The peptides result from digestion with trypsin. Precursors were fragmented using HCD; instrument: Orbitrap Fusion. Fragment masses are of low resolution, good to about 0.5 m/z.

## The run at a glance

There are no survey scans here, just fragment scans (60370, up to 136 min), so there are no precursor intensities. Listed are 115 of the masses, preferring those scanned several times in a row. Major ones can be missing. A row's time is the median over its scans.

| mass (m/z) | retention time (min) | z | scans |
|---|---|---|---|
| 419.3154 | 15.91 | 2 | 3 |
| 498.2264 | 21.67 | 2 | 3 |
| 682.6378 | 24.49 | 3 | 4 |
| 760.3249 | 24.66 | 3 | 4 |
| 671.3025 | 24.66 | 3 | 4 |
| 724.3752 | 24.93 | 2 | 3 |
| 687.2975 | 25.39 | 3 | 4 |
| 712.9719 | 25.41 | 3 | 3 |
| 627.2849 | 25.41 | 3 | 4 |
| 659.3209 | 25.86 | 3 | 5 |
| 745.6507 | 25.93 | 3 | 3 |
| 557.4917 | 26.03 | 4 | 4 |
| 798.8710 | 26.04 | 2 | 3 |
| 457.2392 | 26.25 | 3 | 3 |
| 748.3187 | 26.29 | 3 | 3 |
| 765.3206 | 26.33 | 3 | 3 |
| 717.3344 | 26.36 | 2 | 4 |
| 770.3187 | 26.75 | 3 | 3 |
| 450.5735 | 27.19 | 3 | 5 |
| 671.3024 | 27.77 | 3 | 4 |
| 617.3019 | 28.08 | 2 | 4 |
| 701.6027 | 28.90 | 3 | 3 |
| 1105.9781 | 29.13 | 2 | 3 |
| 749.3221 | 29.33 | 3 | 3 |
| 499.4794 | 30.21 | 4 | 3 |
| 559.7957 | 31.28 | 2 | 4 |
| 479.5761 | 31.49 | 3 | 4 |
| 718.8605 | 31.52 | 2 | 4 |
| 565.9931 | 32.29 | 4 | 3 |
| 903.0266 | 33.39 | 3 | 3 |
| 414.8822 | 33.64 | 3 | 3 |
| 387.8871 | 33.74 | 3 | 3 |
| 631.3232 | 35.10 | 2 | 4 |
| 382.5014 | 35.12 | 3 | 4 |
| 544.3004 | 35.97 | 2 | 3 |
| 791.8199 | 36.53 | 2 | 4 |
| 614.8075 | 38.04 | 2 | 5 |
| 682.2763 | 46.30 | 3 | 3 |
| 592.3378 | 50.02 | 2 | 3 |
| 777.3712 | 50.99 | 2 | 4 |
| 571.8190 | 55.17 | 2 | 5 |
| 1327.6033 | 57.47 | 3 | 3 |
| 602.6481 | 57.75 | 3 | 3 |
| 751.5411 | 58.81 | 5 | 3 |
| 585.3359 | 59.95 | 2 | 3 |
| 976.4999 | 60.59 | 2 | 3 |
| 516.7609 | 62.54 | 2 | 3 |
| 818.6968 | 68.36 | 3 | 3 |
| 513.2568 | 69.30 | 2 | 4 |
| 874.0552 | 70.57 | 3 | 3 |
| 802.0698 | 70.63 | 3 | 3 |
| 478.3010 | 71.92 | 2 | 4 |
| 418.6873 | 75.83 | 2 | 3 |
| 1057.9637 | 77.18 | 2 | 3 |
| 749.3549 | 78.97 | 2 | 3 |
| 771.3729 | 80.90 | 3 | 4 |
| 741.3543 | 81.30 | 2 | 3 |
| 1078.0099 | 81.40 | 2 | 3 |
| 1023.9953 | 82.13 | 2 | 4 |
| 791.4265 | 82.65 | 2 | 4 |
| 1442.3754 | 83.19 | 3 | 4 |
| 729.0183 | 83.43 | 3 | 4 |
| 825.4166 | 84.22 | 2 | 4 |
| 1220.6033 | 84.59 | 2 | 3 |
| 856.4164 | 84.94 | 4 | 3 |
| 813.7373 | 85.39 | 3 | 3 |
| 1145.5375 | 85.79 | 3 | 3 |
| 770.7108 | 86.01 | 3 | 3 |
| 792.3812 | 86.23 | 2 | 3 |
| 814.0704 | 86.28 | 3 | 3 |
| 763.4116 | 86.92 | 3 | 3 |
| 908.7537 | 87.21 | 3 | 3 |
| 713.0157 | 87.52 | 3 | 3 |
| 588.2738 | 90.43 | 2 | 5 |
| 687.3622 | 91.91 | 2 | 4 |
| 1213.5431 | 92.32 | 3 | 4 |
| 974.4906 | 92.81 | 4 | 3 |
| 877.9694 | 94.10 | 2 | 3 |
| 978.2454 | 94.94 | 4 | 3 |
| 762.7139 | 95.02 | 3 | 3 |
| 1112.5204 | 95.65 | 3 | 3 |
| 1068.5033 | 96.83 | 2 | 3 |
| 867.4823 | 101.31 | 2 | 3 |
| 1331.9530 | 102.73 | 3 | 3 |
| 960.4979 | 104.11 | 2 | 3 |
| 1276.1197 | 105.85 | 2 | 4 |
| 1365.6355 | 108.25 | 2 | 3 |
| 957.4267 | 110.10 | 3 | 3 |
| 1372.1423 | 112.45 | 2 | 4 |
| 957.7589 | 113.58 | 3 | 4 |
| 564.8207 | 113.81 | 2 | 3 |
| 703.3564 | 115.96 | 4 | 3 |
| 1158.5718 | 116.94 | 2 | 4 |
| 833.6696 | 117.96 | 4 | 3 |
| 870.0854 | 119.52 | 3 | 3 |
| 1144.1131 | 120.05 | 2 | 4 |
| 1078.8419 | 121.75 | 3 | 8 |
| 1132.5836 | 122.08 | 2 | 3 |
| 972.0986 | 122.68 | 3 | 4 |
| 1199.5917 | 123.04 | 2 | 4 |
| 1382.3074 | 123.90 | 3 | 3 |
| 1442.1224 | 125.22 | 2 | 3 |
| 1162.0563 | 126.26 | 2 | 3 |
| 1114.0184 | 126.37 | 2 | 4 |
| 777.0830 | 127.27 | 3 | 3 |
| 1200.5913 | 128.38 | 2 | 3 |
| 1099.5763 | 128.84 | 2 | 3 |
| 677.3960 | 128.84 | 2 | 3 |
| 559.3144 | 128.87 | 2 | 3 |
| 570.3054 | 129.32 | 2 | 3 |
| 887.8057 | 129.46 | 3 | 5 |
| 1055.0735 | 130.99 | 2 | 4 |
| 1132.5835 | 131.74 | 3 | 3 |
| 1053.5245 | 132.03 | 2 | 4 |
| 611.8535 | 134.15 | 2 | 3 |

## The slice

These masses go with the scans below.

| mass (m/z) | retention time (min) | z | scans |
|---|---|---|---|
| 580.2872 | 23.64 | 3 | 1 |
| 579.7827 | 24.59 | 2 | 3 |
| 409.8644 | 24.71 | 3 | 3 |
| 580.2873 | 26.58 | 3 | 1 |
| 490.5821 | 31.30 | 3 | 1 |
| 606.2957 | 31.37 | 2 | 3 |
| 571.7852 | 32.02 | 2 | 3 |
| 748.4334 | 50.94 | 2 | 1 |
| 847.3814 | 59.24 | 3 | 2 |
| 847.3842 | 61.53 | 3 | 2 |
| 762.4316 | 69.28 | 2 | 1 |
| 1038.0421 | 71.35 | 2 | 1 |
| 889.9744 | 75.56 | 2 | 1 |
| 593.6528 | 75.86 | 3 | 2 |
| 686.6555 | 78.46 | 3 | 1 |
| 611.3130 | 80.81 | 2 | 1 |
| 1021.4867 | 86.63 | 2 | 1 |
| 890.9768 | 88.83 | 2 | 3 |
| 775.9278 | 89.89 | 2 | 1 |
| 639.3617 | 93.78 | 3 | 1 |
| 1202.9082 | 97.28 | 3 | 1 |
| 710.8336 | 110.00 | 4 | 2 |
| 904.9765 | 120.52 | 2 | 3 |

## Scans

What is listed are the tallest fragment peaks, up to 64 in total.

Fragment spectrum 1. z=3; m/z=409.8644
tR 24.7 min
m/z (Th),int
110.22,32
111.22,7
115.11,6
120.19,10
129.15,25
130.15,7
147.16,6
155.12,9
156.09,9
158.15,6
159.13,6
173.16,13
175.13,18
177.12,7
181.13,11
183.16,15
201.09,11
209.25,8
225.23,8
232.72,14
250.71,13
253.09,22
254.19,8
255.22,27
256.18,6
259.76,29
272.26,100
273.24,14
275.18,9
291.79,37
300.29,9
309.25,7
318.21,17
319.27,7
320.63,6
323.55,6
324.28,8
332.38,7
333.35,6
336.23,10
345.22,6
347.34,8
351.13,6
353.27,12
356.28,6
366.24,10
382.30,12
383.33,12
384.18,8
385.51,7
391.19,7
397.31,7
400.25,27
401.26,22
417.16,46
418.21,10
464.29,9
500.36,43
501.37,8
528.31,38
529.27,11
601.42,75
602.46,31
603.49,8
Plausible peptides:
* HDM[Oxidation]QVTVEPR (firm)
Identified fragments:
y1 +R: 175.13
y2 +P: 272.26
y3 +E: 401.26
y4 +V: 500.36
y4^2+: 250.71
y5 +T: 601.42
b2 +HD: 253.09
b3 +M[Oxidation]: 400.25
b4 +Q: 528.31
y1-17: 158.15
y2-17: 255.22
a2: 225.23
imm H: 110.22
y4 M+1: 501.37
b4 M+1: 529.27
y5 M+1: 602.46

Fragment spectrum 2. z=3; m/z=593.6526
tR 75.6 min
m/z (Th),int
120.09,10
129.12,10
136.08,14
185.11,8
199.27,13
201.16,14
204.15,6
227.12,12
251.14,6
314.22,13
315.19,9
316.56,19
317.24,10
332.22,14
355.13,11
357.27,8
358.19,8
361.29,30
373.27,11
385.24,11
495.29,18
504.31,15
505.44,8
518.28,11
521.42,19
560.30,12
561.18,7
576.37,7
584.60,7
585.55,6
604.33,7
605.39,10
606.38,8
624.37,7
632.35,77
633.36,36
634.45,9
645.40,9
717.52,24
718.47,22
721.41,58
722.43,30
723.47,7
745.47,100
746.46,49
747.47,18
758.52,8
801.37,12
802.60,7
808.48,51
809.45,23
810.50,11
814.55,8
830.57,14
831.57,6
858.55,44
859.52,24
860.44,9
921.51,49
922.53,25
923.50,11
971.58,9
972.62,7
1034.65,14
Plausible peptides:
* RAEFQIIISPEYQGK (firm)
Identified fragments:
y2 +GK: 204.15
y3 +Q: 332.22
y4 +Y: 495.29
y5 +E: 624.37
y6 +P: 721.41
y6^2+: 361.29
y7 +S: 808.48
y8 +I: 921.51
y9 +I: 1034.65
b3 +RAE: 357.27
b4 +F: 504.31
b5 +Q: 632.35
b6 +I: 745.47
b6^2+: 373.27
b7 +I: 858.55
b8 +I: 971.58
y3-18: 314.22
a5: 604.33
a1 or y1-18: 129.12
imm F: 120.09
imm Y: 136.08
b5 M+1: 633.36
y6 M+1: 722.43
b6 M+1: 746.46
y7 M+1: 809.45
b7 M+1: 859.52
y8 M+1: 922.53
b8 M+1: 972.62

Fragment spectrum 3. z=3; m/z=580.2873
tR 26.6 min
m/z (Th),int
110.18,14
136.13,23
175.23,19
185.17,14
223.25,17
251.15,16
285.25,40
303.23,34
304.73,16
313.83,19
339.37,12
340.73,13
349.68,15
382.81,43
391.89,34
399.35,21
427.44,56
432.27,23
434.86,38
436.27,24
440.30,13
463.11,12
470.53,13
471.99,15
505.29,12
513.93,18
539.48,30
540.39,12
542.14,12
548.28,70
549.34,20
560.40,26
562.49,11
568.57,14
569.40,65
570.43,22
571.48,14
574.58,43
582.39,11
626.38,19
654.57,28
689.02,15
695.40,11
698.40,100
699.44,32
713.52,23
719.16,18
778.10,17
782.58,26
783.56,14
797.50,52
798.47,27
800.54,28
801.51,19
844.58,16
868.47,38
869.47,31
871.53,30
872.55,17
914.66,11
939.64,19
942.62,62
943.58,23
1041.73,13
Plausible peptides:
* RPAS[Formyl]VSSSAAVEHEQR (tentative)
* [Formyl]-RPASVSSSAAVEHEQR (speculative)
Localization is not certain.
Identified fragments (first sequence):
y1 +R: 175.23
y2 +Q: 303.23
y3 +E: 432.27
y4 +H: 569.40
y5 +E: 698.40
y6 +V: 797.50
y6^2+: 399.35
y7 +A: 868.47
y7^2+: 434.86
y8 +A: 939.64
y8^2+: 470.53
y9^2+ +S: 513.93
b4: 440.30
b5 +V: 539.48
b6 +S: 626.38
b6^2+: 313.83
b7 +S: 713.52
b8 +S: 800.54
b9 +A: 871.53
b9^2+: 436.27
b10 +A: 942.62
b10^2+: 471.99
b11 +V: 1041.73
b13^2+ +EH: 654.57
b14^2+ +E: 719.16
b8-18^2+: 391.89
b9-18^2+: 427.44
y2-18 or y4^2+: 285.25
precursor-18^3+: 574.58
imm H: 110.18
b5 M+1: 540.39
y4 M+1: 570.43
y5 M+1: 699.44
y6 M+1: 798.47
b8 M+1: 801.51
b9 M+1: 872.55
b10 M+1: 943.58

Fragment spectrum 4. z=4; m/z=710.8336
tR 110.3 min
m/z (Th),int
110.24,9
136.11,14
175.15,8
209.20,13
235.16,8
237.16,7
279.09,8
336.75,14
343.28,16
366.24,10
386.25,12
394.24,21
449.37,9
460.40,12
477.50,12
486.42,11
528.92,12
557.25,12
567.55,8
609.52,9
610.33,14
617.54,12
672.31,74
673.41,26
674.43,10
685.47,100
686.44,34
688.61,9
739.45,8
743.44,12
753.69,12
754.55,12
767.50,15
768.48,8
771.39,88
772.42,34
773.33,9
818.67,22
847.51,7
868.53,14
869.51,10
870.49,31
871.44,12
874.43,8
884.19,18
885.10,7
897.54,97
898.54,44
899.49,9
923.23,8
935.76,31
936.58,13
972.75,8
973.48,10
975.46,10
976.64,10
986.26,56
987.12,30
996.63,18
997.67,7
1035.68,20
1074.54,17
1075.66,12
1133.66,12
Plausible peptides:
* HAGQYDVVTCMEMLEHVPDPQSVVR (good)
Identified fragments:
y1 +R: 175.15
y4 +SVV: 460.40
y6 +PQ: 685.47
y6^2+: 343.28
y8 +PD: 897.54
y8^2+: 449.37
y9 +V: 996.63
y10 +H: 1133.66
y10^2+: 567.55
y12^2+ +LE: 688.61
y14^2+ +EM: 818.67
y15^2+ +M: 884.19
y16^2+ +C: 935.76
y17^2+ +T: 986.26
y18^2+ +V: 1035.68
b2 +HA: 209.20
b4 +GQ: 394.24
b5 +Y: 557.25
b6 +D: 672.31
b6^2+: 336.75
b7 +V: 771.39
b7^2+: 386.25
b8 +V: 870.49
b9^2+ +T: 486.42
b10 +C: 1074.54
b16^2+: 923.23
b17^2+ +V: 972.75
a4: 366.24
a7: 743.44
imm Y: 136.11
b6 M+1: 673.41
y6 M+1: 686.44
b7 M+1: 772.42
b8 M+1: 871.44
y8 M+1: 898.54
y9 M+1: 997.67
b10 M+1: 1075.66

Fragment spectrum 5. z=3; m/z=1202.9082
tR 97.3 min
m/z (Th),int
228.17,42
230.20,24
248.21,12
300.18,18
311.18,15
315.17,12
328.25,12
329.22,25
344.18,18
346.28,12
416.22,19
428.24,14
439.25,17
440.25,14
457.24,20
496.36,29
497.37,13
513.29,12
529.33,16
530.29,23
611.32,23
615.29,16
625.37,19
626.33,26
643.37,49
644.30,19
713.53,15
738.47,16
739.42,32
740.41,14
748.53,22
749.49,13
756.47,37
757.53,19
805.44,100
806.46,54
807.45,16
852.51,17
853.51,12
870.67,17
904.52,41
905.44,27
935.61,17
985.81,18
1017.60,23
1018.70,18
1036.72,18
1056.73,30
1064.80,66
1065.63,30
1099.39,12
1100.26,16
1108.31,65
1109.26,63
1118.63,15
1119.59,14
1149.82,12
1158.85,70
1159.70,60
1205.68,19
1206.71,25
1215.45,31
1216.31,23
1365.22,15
Plausible peptides: unidentified

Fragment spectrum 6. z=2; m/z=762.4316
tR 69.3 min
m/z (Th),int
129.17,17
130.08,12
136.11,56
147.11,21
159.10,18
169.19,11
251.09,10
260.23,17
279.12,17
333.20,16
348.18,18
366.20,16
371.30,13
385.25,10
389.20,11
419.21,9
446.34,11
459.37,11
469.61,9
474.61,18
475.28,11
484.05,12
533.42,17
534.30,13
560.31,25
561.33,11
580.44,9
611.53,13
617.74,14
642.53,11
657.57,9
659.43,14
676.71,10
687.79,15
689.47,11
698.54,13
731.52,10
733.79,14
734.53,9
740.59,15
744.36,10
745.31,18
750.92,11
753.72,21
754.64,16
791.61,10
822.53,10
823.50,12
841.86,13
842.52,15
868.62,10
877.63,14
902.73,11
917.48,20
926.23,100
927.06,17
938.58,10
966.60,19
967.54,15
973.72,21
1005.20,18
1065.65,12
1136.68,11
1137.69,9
Plausible peptides:
* [Formyl]-RQPAVAESVVAQIK (tentative)
Identified fragments:
y1 +K: 147.11
y2 +I: 260.23
y4 +AQ: 459.37
y6 +VV: 657.57
y7 +S: 744.36
b5: 580.44
b9: 966.60
b10 +V: 1065.65
b11 +A: 1136.68
y1-18: 129.17
y3-17: 371.30
precursor-18^2+: 753.72
b9 M+1: 967.54
b11 M+1: 1137.69

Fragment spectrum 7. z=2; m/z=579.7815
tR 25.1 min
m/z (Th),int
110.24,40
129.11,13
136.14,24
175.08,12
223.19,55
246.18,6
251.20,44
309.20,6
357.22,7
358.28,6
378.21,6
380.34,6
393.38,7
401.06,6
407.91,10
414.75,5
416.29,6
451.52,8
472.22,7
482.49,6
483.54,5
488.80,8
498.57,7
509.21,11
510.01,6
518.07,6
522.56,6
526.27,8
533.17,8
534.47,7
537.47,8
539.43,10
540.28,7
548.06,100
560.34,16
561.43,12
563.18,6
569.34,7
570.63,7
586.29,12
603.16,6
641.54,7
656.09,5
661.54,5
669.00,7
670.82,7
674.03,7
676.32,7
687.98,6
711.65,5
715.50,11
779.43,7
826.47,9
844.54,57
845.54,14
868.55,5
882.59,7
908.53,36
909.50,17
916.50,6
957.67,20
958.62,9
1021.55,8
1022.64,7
Plausible peptides:
* HIEELQSM[Oxidation]R (firm)
Identified fragments:
y1 +R: 175.08
y4 +QSM[Oxidation]: 537.47
y6 +EL: 779.43
y7 +E: 908.53
y8 +I: 1021.55
b2 +HI: 251.20
b3 +E: 380.34
b4 +E: 509.21
a2: 223.19
y7 M+1: 909.50

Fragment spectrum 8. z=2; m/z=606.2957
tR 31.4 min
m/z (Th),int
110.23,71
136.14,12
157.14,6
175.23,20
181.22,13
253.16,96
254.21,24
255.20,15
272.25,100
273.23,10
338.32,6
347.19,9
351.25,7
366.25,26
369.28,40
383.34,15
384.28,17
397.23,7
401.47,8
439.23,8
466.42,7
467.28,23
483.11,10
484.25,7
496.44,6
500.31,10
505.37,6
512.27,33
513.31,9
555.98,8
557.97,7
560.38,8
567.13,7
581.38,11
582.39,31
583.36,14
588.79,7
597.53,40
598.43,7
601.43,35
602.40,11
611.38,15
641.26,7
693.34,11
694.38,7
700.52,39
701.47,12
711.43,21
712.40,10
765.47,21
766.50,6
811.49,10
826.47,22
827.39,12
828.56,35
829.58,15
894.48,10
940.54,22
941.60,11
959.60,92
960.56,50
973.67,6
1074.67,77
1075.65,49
Compared with scan 1, the neutral mass is about 15.99 Da lighter. The peaks in common include that scan's b2, y1, y2, y3, y4 and y5. Moved by the same mass: that scan's b3 to 384.28, b4 to 512.27.
Plausible peptides:
* HDMQVTVEPR (firm)
Identified fragments:
y1 +R: 175.23
y2 +P: 272.25
y3 +E: 401.47
y4 +V: 500.31
y5 +T: 601.43
y6 +V: 700.52
y7 +Q: 828.56
y8 +M: 959.60
y9 +D: 1074.67
b2 +HD: 253.16
b3 +M: 384.28
b4 +Q: 512.27
b5 +V: 611.38
b7 +TV: 811.49
b8 +E: 940.54
y1-18: 157.14
y3-18: 383.34
b3-18: 366.25
precursor-18^2+: 597.53
b4 M+1: 513.31
y5 M+1: 602.40
y6 M+1: 701.47
y7 M+1: 829.58
y8 M+1: 960.56
y9 M+1: 1075.65

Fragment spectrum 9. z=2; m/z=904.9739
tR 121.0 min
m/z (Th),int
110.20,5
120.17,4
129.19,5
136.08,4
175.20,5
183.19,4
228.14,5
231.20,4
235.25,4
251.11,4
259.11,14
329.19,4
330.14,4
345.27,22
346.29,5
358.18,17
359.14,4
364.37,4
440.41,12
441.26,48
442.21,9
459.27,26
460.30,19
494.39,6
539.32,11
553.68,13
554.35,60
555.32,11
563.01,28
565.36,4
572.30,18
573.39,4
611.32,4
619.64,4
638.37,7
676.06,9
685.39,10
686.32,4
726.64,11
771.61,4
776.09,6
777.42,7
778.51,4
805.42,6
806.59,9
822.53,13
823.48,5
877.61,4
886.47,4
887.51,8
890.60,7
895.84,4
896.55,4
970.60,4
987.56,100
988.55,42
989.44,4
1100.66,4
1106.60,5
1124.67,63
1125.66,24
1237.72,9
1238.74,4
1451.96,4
Plausible peptides:
* [Formyl]-MVVTLIHPIAMDDGLR (good)
Identified fragments:
y1 +R: 175.20
y3 +GL: 345.27
y4 +D: 460.30
y7 +AMD: 777.42
y8 +I: 890.60
y9 +P: 987.56
y9^2+: 494.39
y10 +H: 1124.67
y10^2+: 563.01
y11 +I: 1237.72
y12^2+ +L: 676.06
y13 +T: 1451.96
y13^2+: 726.64
y14^2+ +V: 776.09
b2 +[Formyl]-MV: 259.11
b3 +V: 358.18
b4 +T: 459.27
b5 +L: 572.30
b6 +I: 685.39
b7 +H: 822.53
y9-17: 970.60
y10-18: 1106.60
b4-18: 441.26
b5-18: 554.35
b7-17: 805.42
a2: 231.20
imm H: 110.20
b3 M+1: 359.14
b4-18 M+1: 442.21
b5-18 M+1: 555.32
b5 M+1: 573.39
b6 M+1: 686.32
y7 M+1: 778.51
b7 M+1: 823.48
y9 M+1: 988.55
y10 M+1: 1125.66
y11 M+1: 1238.74

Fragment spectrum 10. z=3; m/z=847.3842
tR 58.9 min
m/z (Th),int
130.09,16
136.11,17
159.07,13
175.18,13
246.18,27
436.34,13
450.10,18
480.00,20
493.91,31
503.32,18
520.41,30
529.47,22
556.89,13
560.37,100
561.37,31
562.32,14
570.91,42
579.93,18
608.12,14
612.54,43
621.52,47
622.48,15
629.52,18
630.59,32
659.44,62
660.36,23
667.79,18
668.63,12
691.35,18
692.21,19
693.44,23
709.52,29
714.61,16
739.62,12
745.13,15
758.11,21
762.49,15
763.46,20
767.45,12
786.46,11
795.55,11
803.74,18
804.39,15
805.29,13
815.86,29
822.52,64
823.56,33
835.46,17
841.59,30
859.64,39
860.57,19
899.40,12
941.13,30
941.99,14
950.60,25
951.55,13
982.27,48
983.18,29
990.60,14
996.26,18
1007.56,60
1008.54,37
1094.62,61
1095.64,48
Plausible peptides:
* QEKEDSDTFQGEGHFSVDEKAR at M+1 (speculative)
Identified fragments:
y1 +R: 175.18
y2 +A: 246.18
y4 +EK: 503.32
y7 +SVD: 804.39
y14^2+: 803.74

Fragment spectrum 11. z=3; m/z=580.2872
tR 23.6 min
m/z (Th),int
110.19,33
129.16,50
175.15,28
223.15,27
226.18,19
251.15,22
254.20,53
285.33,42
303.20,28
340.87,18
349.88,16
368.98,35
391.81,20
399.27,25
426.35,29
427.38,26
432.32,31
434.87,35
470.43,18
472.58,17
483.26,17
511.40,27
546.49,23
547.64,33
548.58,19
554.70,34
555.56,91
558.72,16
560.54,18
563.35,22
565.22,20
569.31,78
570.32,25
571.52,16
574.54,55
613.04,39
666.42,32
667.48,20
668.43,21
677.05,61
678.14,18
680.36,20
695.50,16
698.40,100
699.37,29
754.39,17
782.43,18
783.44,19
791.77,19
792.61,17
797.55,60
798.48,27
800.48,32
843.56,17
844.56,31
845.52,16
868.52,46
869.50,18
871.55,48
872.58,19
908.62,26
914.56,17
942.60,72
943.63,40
Plausible peptides:
* RPASVSSS[Formyl]AAVEHEQR (tentative)
* RPASVSS[Formyl]SAAVEHEQR (speculative)
* RPASVS[Formyl]SSAAVEHEQR (speculative)
Localization is not certain.
Identified fragments (first sequence):
y1 +R: 175.15
y2 +Q: 303.20
y3 +E: 432.32
y4 +H: 569.31
y5 +E: 698.40
y5^2+: 349.88
y6 +V: 797.55
y6^2+: 399.27
y7 +A: 868.52
y7^2+: 434.87
y8^2+ +A: 470.43
b2 +RP: 254.20
b5 +ASV: 511.40
b8 +SSS[Formyl]: 800.48
b9 +A: 871.55
b10 +A: 942.60
y5-18: 680.36
b7-17: 668.43
b8-18^2+: 391.81
a1: 129.16
a2: 226.18
y4^2+ or y2-18: 285.33
precursor-18^3+: 574.54
imm H: 110.19
y4 M+1: 570.32
y5 M+1: 699.37
y6 M+1: 798.48
y7 M+1: 869.50
b9 M+1: 872.58
b10 M+1: 943.63

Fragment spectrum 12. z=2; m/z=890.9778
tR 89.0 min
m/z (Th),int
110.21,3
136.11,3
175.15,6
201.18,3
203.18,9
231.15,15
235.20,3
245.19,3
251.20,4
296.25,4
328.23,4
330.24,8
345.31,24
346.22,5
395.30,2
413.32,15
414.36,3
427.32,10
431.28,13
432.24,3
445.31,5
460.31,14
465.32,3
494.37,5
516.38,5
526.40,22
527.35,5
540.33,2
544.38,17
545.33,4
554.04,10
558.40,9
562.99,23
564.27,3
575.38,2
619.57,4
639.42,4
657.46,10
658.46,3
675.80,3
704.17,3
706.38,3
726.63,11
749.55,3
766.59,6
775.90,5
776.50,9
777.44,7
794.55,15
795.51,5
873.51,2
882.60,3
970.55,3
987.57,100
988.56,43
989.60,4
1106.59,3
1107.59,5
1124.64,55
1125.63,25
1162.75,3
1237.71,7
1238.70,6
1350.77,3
Compared with scan 9, the neutral mass is about 27.99 Da lighter. The peaks in common include that scan's y4, y7, y9, y10, y10^2+, y11, y13^2+ and y14^2+. Moved by the same mass: scan 9's b2 to 231.15, b3 to 330.24, b4 to 431.28, b5 to 544.38, b6 to 657.46.
Plausible peptides:
* MVVTLIHPIAMDDGLR (firm)
Identified fragments:
y1 +R: 175.15
y3 +GL: 345.31
y4 +D: 460.31
y5 +D: 575.38
y6 +M: 706.38
y7 +A: 777.44
y9 +PI: 987.57
y10 +H: 1124.64
y10^2+: 562.99
y11 +I: 1237.71
y11^2+: 619.57
y12 +L: 1350.77
y13^2+ +T: 726.63
y14^2+ +V: 775.90
b2 +MV: 231.15
b3 +V: 330.24
b4 +T: 431.28
b5 +L: 544.38
b6 +I: 657.46
b7 +H: 794.55
y3-17: 328.23
y5-17: 558.40
y9-17: 970.55
y10-18: 1106.59
y10-17: 1107.59
y10-18^2+: 554.04
b4-18: 413.32
b5-18: 526.40
b6-18: 639.42
b7-18: 776.50
a2: 203.18
a5: 516.38
a7: 766.59
imm H: 110.21
b4-18 M+1: 414.36
b4 M+1: 432.24
b5 M+1: 545.33
b6 M+1: 658.46
b7 M+1: 795.51
y9 M+1: 988.56
y10 M+1: 1125.63
y11 M+1: 1238.70

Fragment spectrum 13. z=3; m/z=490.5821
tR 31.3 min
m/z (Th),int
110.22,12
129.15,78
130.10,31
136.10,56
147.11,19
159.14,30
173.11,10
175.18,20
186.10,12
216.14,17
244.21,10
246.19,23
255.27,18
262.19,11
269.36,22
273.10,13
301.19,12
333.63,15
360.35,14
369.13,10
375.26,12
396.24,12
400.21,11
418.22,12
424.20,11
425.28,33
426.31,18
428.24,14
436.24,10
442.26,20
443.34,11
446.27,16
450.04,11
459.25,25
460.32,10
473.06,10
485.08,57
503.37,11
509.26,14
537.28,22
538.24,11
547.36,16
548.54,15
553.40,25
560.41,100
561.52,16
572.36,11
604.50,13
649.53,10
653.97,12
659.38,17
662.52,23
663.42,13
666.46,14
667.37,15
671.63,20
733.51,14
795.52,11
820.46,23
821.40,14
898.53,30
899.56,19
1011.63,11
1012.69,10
Plausible peptides:
* KDSQICELKYDK (good)
Identified fragments:
y1 +K: 147.11
y2 +D: 262.19
y3 +Y: 425.28
y4 +K: 553.40
y5 +L: 666.46
y6 +E: 795.52
y7 +C: 898.53
y7^2+: 450.04
y8 +I: 1011.63
y11^2+ +DSQ: 671.63
b2 +KD: 244.21
b5 +SQI: 572.36
y1-18: 129.15
a2: 216.14
b4 or b8^2+: 459.25
b11^2+ or y11-18^2+: 662.52
imm Y: 136.10
y7 M+1: 899.56

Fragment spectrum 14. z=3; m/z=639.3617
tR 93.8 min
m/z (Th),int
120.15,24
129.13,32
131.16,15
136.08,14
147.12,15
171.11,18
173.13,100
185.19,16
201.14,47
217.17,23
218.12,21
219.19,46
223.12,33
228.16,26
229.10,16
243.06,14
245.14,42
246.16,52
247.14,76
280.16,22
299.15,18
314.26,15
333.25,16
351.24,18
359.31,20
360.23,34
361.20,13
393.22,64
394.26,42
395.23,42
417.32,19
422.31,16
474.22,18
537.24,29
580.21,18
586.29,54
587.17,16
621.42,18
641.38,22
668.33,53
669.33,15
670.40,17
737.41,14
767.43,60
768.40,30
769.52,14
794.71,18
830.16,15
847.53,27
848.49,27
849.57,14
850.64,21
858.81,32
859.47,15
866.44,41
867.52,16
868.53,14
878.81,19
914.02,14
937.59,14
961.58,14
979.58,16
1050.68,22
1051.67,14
Plausible peptides:
* TVINNKPVALVVMDAFGK (firm)
Identified fragments:
y1 +K: 147.12
y3 +FG: 351.24
y4 +A: 422.31
y5 +D: 537.24
y6 +M: 668.33
y8 +VV: 866.44
y9 +L: 979.58
y16^2+: 858.81
b2 +TV: 201.14
b3 +I: 314.26
b6 +NNK: 670.40
b9 +PVA: 937.59
y1-18: 129.13
y3-18: 333.25
y9-18: 961.58
a2: 173.13
y7 or b7: 767.43
b10 or y10: 1050.68
imm F: 120.15
y6 M+1: 669.33
y8 M+1: 867.52

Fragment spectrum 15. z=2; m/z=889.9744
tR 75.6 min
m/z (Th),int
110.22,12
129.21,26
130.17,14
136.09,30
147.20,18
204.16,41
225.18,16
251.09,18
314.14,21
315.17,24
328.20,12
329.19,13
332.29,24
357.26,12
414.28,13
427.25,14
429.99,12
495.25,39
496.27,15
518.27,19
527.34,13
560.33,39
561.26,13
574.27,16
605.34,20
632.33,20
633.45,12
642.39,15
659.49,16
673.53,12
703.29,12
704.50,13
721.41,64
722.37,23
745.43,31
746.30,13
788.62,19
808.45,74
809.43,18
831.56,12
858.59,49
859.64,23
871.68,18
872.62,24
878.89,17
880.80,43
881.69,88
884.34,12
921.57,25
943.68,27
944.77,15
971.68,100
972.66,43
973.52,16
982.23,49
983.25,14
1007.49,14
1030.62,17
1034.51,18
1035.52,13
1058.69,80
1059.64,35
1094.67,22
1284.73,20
Same neutral mass as scan 2, at another charge and at about the same time. The peaks in common include scan 2's b8, y2, y3, y4, y6, y7, y8 and y9.
Plausible peptides:
* RAEFQIIISPEYQGK (firm)
Identified fragments:
y1 +K: 147.20
y2 +G: 204.16
y3 +Q: 332.29
y4 +Y: 495.25
y6 +PE: 721.41
y7 +S: 808.45
y8 +I: 921.57
y9 +I: 1034.51
b3 +RAE: 357.26
b5 +FQ: 632.33
b6 +I: 745.43
b7 +I: 858.59
b7^2+: 429.99
b8 +I: 971.68
b9 +S: 1058.69
b11 +PE: 1284.73
b13^2+ +YQ: 788.62
a3: 329.19
a8: 943.68
a1 or y1-18: 129.21
precursor-18^2+: 880.80
imm Y: 136.09
y4 M+1: 496.27
y6 M+1: 722.37
b6 M+1: 746.30
y7 M+1: 809.43
b7 M+1: 859.64
b8 M+1: 972.66
y9 M+1: 1035.52
b9 M+1: 1059.64

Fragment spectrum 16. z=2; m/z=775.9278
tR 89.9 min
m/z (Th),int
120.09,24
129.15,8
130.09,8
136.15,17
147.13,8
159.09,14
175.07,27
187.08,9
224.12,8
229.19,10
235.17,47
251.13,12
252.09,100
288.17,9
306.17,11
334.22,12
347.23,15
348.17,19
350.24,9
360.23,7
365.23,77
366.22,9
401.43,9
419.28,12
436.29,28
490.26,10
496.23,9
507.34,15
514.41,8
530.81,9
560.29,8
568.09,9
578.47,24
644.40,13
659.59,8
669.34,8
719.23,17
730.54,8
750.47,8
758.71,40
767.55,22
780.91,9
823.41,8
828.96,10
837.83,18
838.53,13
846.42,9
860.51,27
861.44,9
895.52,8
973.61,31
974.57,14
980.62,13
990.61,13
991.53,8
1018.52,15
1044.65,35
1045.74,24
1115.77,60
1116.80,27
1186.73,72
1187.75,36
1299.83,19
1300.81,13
Plausible peptides:
* NHLAAAICNELLLR (good)
Identified fragments:
y1 +R: 175.07
y2 +L: 288.17
y3 +L: 401.43
y4 +L: 514.41
y7 +CNE: 860.51
y8 +I: 973.61
y9 +A: 1044.65
y10 +A: 1115.77
y11 +A: 1186.73
y12 +L: 1299.83
y13^2+ +H: 719.23
b2 +NH: 252.09
b3 +L: 365.23
b4 +A: 436.29
b5 +A: 507.34
b6 +A: 578.47
b2-17: 235.17
b3-18: 347.23
b3-17: 348.17
b4-17: 419.28
b5-17: 490.26
b6-18: 560.29
a2: 224.12
b3 M+1: 366.22
y7 M+1: 861.44
y8 M+1: 974.57
y9 M+1: 1045.74
y10 M+1: 1116.80
y11 M+1: 1187.75
y12 M+1: 1300.81

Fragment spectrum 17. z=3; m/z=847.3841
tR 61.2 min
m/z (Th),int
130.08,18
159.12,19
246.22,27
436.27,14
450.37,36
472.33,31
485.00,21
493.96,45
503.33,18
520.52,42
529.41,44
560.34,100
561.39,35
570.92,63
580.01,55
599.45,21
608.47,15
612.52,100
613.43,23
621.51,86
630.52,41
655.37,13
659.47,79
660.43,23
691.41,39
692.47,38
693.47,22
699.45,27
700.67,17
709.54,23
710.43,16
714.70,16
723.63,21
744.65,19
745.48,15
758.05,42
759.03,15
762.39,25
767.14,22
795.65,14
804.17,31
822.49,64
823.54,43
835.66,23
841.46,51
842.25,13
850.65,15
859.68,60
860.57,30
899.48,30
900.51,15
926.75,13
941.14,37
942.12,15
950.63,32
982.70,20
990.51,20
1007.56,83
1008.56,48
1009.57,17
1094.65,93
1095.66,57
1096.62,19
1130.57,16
Plausible peptides: no peptide assigned

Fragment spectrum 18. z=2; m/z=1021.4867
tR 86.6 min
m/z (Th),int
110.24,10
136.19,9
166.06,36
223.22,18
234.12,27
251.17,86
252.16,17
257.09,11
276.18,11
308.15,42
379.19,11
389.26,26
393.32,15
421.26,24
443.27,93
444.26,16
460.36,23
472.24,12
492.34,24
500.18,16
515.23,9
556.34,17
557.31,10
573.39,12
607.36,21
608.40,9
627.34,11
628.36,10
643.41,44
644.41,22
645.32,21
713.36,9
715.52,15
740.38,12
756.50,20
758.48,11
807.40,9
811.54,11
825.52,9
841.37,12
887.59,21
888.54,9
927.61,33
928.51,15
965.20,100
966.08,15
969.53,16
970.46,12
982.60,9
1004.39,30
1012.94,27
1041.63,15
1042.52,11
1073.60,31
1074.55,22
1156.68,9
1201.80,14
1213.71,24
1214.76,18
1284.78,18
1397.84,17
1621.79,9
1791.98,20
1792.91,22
Plausible peptides:
* IHGLADCMQGEMISLPGNR (good)
Identified fragments:
y4: 443.27
y5 +L: 556.34
y6 +S: 643.41
y7 +I: 756.50
y8 +M: 887.59
y10 +GE: 1073.60
y15: 1621.79
y15^2+: 811.54
y17 +GL: 1791.98
y18^2+ +H: 965.20
b2 +IH: 251.17
b3 +G: 308.15
b4 +L: 421.26
b5 +A: 492.34
b6 +D: 607.36
b8 +CM: 841.37
b9 +Q: 969.53
b2-17: 234.12
a2: 223.22
a4: 393.32
imm H: 110.24
y4 M+1: 444.26
b6 M+1: 608.40
y6 M+1: 644.41
y8 M+1: 888.54
b9 M+1: 970.46
y10 M+1: 1074.55
y17 M+1: 1792.91

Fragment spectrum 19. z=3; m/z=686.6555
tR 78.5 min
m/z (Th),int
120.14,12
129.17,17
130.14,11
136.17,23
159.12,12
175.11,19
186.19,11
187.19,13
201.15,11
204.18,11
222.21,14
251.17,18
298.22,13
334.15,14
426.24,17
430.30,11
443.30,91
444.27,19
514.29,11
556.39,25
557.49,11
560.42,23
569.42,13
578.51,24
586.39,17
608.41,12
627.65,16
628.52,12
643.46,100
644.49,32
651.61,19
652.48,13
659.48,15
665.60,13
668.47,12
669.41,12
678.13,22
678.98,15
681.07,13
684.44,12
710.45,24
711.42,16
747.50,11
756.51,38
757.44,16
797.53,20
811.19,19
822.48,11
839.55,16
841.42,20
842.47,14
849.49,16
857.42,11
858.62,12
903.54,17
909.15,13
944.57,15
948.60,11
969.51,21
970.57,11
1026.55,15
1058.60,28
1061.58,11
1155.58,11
Compared with scan 18, the neutral mass is about 15.99 Da heavier. The peaks in common include scan 18's b2, b8, b9, y4, y5, y6 and y7. Shifted by that mass: that scan's y8 to 903.54.
Plausible peptides:
* IHGLADCMQGEM[+15.9949]ISLPGNR (good)
Identified fragments:
y1 +R: 175.11
y4 +PGN: 443.30
y4^2+: 222.21
y5 +L: 556.39
y6 +S: 643.46
y7 +I: 756.51
y8 +M[+15.9949]: 903.54
b2 +IH: 251.17
b7: 710.45
b8 +M: 841.42
b9 +Q: 969.51
b10 +G: 1026.55
b11 +E: 1155.58
b11^2+: 578.51
y4-17: 426.24
b11-18^2+: 569.42
y4 M+1: 444.27
y5 M+1: 557.49
y6 M+1: 644.49
y7 M+1: 757.44
b9 M+1: 970.57

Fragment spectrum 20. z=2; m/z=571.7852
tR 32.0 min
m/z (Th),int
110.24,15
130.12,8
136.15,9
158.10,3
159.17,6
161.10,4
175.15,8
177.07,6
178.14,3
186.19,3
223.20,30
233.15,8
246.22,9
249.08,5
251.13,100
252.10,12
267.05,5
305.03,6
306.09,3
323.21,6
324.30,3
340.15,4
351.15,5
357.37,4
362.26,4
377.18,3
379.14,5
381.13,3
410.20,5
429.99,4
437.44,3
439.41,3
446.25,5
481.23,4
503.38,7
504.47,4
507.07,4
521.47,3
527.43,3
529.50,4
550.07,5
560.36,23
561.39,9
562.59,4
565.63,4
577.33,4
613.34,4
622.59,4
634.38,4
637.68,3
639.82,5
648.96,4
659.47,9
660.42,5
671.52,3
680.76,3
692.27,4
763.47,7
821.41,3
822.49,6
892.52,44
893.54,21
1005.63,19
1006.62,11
Against scan 7, this peptide measures about 15.99 Da lighter. The peaks in common include scan 7's b2 and y1. Moved by the same mass: scan 7's y4 to 521.47, y6 to 763.47, y7 to 892.52, y8 to 1005.63.
Plausible peptides:
* HIEELQSMR (firm)
Identified fragments:
y1 +R: 175.15
y4 +QSM: 521.47
y5 +L: 634.38
y6 +E: 763.47
y7 +E: 892.52
y8 +I: 1005.63
b2 +HI: 251.13
b2-18: 233.15
b3-18: 362.26
b4-18^2+: 246.22
a2: 223.20
y7 M+1: 893.54
y8 M+1: 1006.62

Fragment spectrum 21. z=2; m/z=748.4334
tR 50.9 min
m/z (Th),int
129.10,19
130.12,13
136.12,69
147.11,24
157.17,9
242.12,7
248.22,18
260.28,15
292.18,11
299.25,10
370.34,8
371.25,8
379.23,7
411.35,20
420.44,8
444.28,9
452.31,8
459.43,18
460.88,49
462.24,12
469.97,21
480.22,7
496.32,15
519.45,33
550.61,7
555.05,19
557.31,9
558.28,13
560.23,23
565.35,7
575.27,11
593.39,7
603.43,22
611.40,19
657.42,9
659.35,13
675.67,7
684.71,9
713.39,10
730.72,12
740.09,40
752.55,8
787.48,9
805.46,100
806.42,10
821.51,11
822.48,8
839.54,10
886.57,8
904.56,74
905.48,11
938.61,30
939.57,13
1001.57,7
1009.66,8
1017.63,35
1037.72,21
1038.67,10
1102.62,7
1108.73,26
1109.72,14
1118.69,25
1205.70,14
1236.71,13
Plausible peptides:
* RQPAVAESVVAQIK (firm)
Identified fragments:
y1 +K: 147.11
y2 +I: 260.28
y4 +AQ: 459.43
y6 +VV: 657.42
b7: 752.55
b8 +S: 839.54
b8^2+: 420.44
b9 +V: 938.61
b9^2+: 469.97
b10 +V: 1037.72
b10^2+: 519.45
b11 +A: 1108.73
b11^2+: 555.05
b12 +Q: 1236.71
b13^2+ +I: 675.67
y3-18: 370.34
y3-17: 371.25
b8-18: 821.51
b9-18^2+: 460.88
a10: 1009.66
b9 M+1: 939.57
b10 M+1: 1038.67
b11 M+1: 1109.72

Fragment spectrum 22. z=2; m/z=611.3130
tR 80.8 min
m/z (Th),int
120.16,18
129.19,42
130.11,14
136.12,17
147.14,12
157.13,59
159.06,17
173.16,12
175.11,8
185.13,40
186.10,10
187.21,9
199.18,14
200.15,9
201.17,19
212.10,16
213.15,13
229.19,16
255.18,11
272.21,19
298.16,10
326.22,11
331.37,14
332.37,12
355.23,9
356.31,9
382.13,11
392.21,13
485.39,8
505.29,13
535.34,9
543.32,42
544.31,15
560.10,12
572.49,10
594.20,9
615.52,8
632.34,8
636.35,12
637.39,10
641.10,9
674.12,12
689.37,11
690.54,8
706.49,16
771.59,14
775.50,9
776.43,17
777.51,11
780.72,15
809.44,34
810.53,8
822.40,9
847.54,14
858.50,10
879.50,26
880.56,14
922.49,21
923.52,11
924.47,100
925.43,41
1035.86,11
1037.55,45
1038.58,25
Plausible peptides:
* ALIDCYPDIAK (good)
Identified fragments:
y1 +K: 147.14
y3 +IA: 331.37
y5 +PD: 543.32
y5^2+: 272.21
y6 +Y: 706.49
y7 +C: 809.44
y8 +D: 924.47
y9 +I: 1037.55
b2 +AL: 185.13
b3 +I: 298.16
b7: 776.43
y1-18: 129.19
y2-17: 201.17
y6-17: 689.37
a2: 157.13
imm Y: 136.12
y5 M+1: 544.31
b7 M+1: 777.51
y7 M+1: 810.53
y8 M+1: 925.43
y9 M+1: 1038.58

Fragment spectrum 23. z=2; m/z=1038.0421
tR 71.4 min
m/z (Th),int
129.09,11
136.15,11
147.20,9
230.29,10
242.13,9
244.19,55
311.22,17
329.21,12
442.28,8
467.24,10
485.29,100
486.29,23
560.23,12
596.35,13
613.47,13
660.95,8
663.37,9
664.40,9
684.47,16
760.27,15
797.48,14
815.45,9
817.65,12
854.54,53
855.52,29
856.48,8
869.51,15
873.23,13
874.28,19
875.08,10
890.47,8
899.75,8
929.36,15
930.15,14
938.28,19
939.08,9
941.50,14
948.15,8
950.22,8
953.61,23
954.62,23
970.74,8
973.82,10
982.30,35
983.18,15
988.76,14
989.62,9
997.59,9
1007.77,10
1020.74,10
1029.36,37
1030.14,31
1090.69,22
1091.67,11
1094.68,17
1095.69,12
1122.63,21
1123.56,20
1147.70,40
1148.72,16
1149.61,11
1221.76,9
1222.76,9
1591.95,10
Plausible peptides:
* VTQLDEELGHVGLAQPGSPK (firm)
Identified fragments:
y1 +K: 147.20
y2 +P: 244.19
y5 +PGS: 485.29
y6 +Q: 613.47
y7 +A: 684.47
y8 +L: 797.48
y9 +G: 854.54
y10 +V: 953.61
y11 +H: 1090.69
y12 +G: 1147.70
y16^2+: 817.65
y17^2+ +L: 874.28
y18^2+ +Q: 938.28
y19^2+ +T: 988.76
b3 +VTQ: 329.21
b4 +L: 442.28
b7 +DEE: 815.45
b10 +LGH: 1122.63
b11 +V: 1221.76
y1-18: 129.09
y5-18: 467.24
y6-17: 596.35
b3-18: 311.22
precursor-18^2+: 1029.36
y5 M+1: 486.29
y9 M+1: 855.52
y11 M+1: 1091.67
y12 M+1: 1148.72
b11 M+1: 1222.76

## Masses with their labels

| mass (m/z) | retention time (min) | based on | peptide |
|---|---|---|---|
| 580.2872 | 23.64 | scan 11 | RPASVSSS[Formyl]AAVEHEQR (site uncertain) |
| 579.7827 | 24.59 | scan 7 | HIEELQSM[Oxidation]R |
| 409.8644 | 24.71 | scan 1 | HDM[Oxidation]QVTVEPR |
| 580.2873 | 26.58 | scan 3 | RPAS[Formyl]VSSSAAVEHEQR (only a guess) |
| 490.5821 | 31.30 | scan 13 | KDSQICELKYDK |
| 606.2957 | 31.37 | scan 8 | HDMQVTVEPR |
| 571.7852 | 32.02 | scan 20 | HIEELQSMR |
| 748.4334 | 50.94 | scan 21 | RQPAVAESVVAQIK |
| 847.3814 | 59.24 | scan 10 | QEKEDSDTFQGEGHFSVDEKAR at M+1 (only a guess) |
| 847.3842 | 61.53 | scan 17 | unlabelled |
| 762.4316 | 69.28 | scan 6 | [Formyl]-RQPAVAESVVAQIK (uncertain) |
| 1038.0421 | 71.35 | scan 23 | VTQLDEELGHVGLAQPGSPK |
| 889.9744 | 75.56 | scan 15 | RAEFQIIISPEYQGK |
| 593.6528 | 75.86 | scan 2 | RAEFQIIISPEYQGK |
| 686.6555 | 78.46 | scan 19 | IHGLADCMQGEM[+15.9949]ISLPGNR |
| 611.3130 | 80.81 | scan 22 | ALIDCYPDIAK |
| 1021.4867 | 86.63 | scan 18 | IHGLADCMQGEMISLPGNR |
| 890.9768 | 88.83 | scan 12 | MVVTLIHPIAMDDGLR |
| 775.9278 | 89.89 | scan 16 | NHLAAAICNELLLR |
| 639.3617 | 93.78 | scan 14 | TVINNKPVALVVMDAFGK |
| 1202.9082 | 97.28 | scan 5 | unlabelled |
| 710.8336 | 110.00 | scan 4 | HAGQYDVVTCMEMLEHVPDPQSVVR |
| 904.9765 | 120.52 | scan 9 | [Formyl]-MVVTLIHPIAMDDGLR |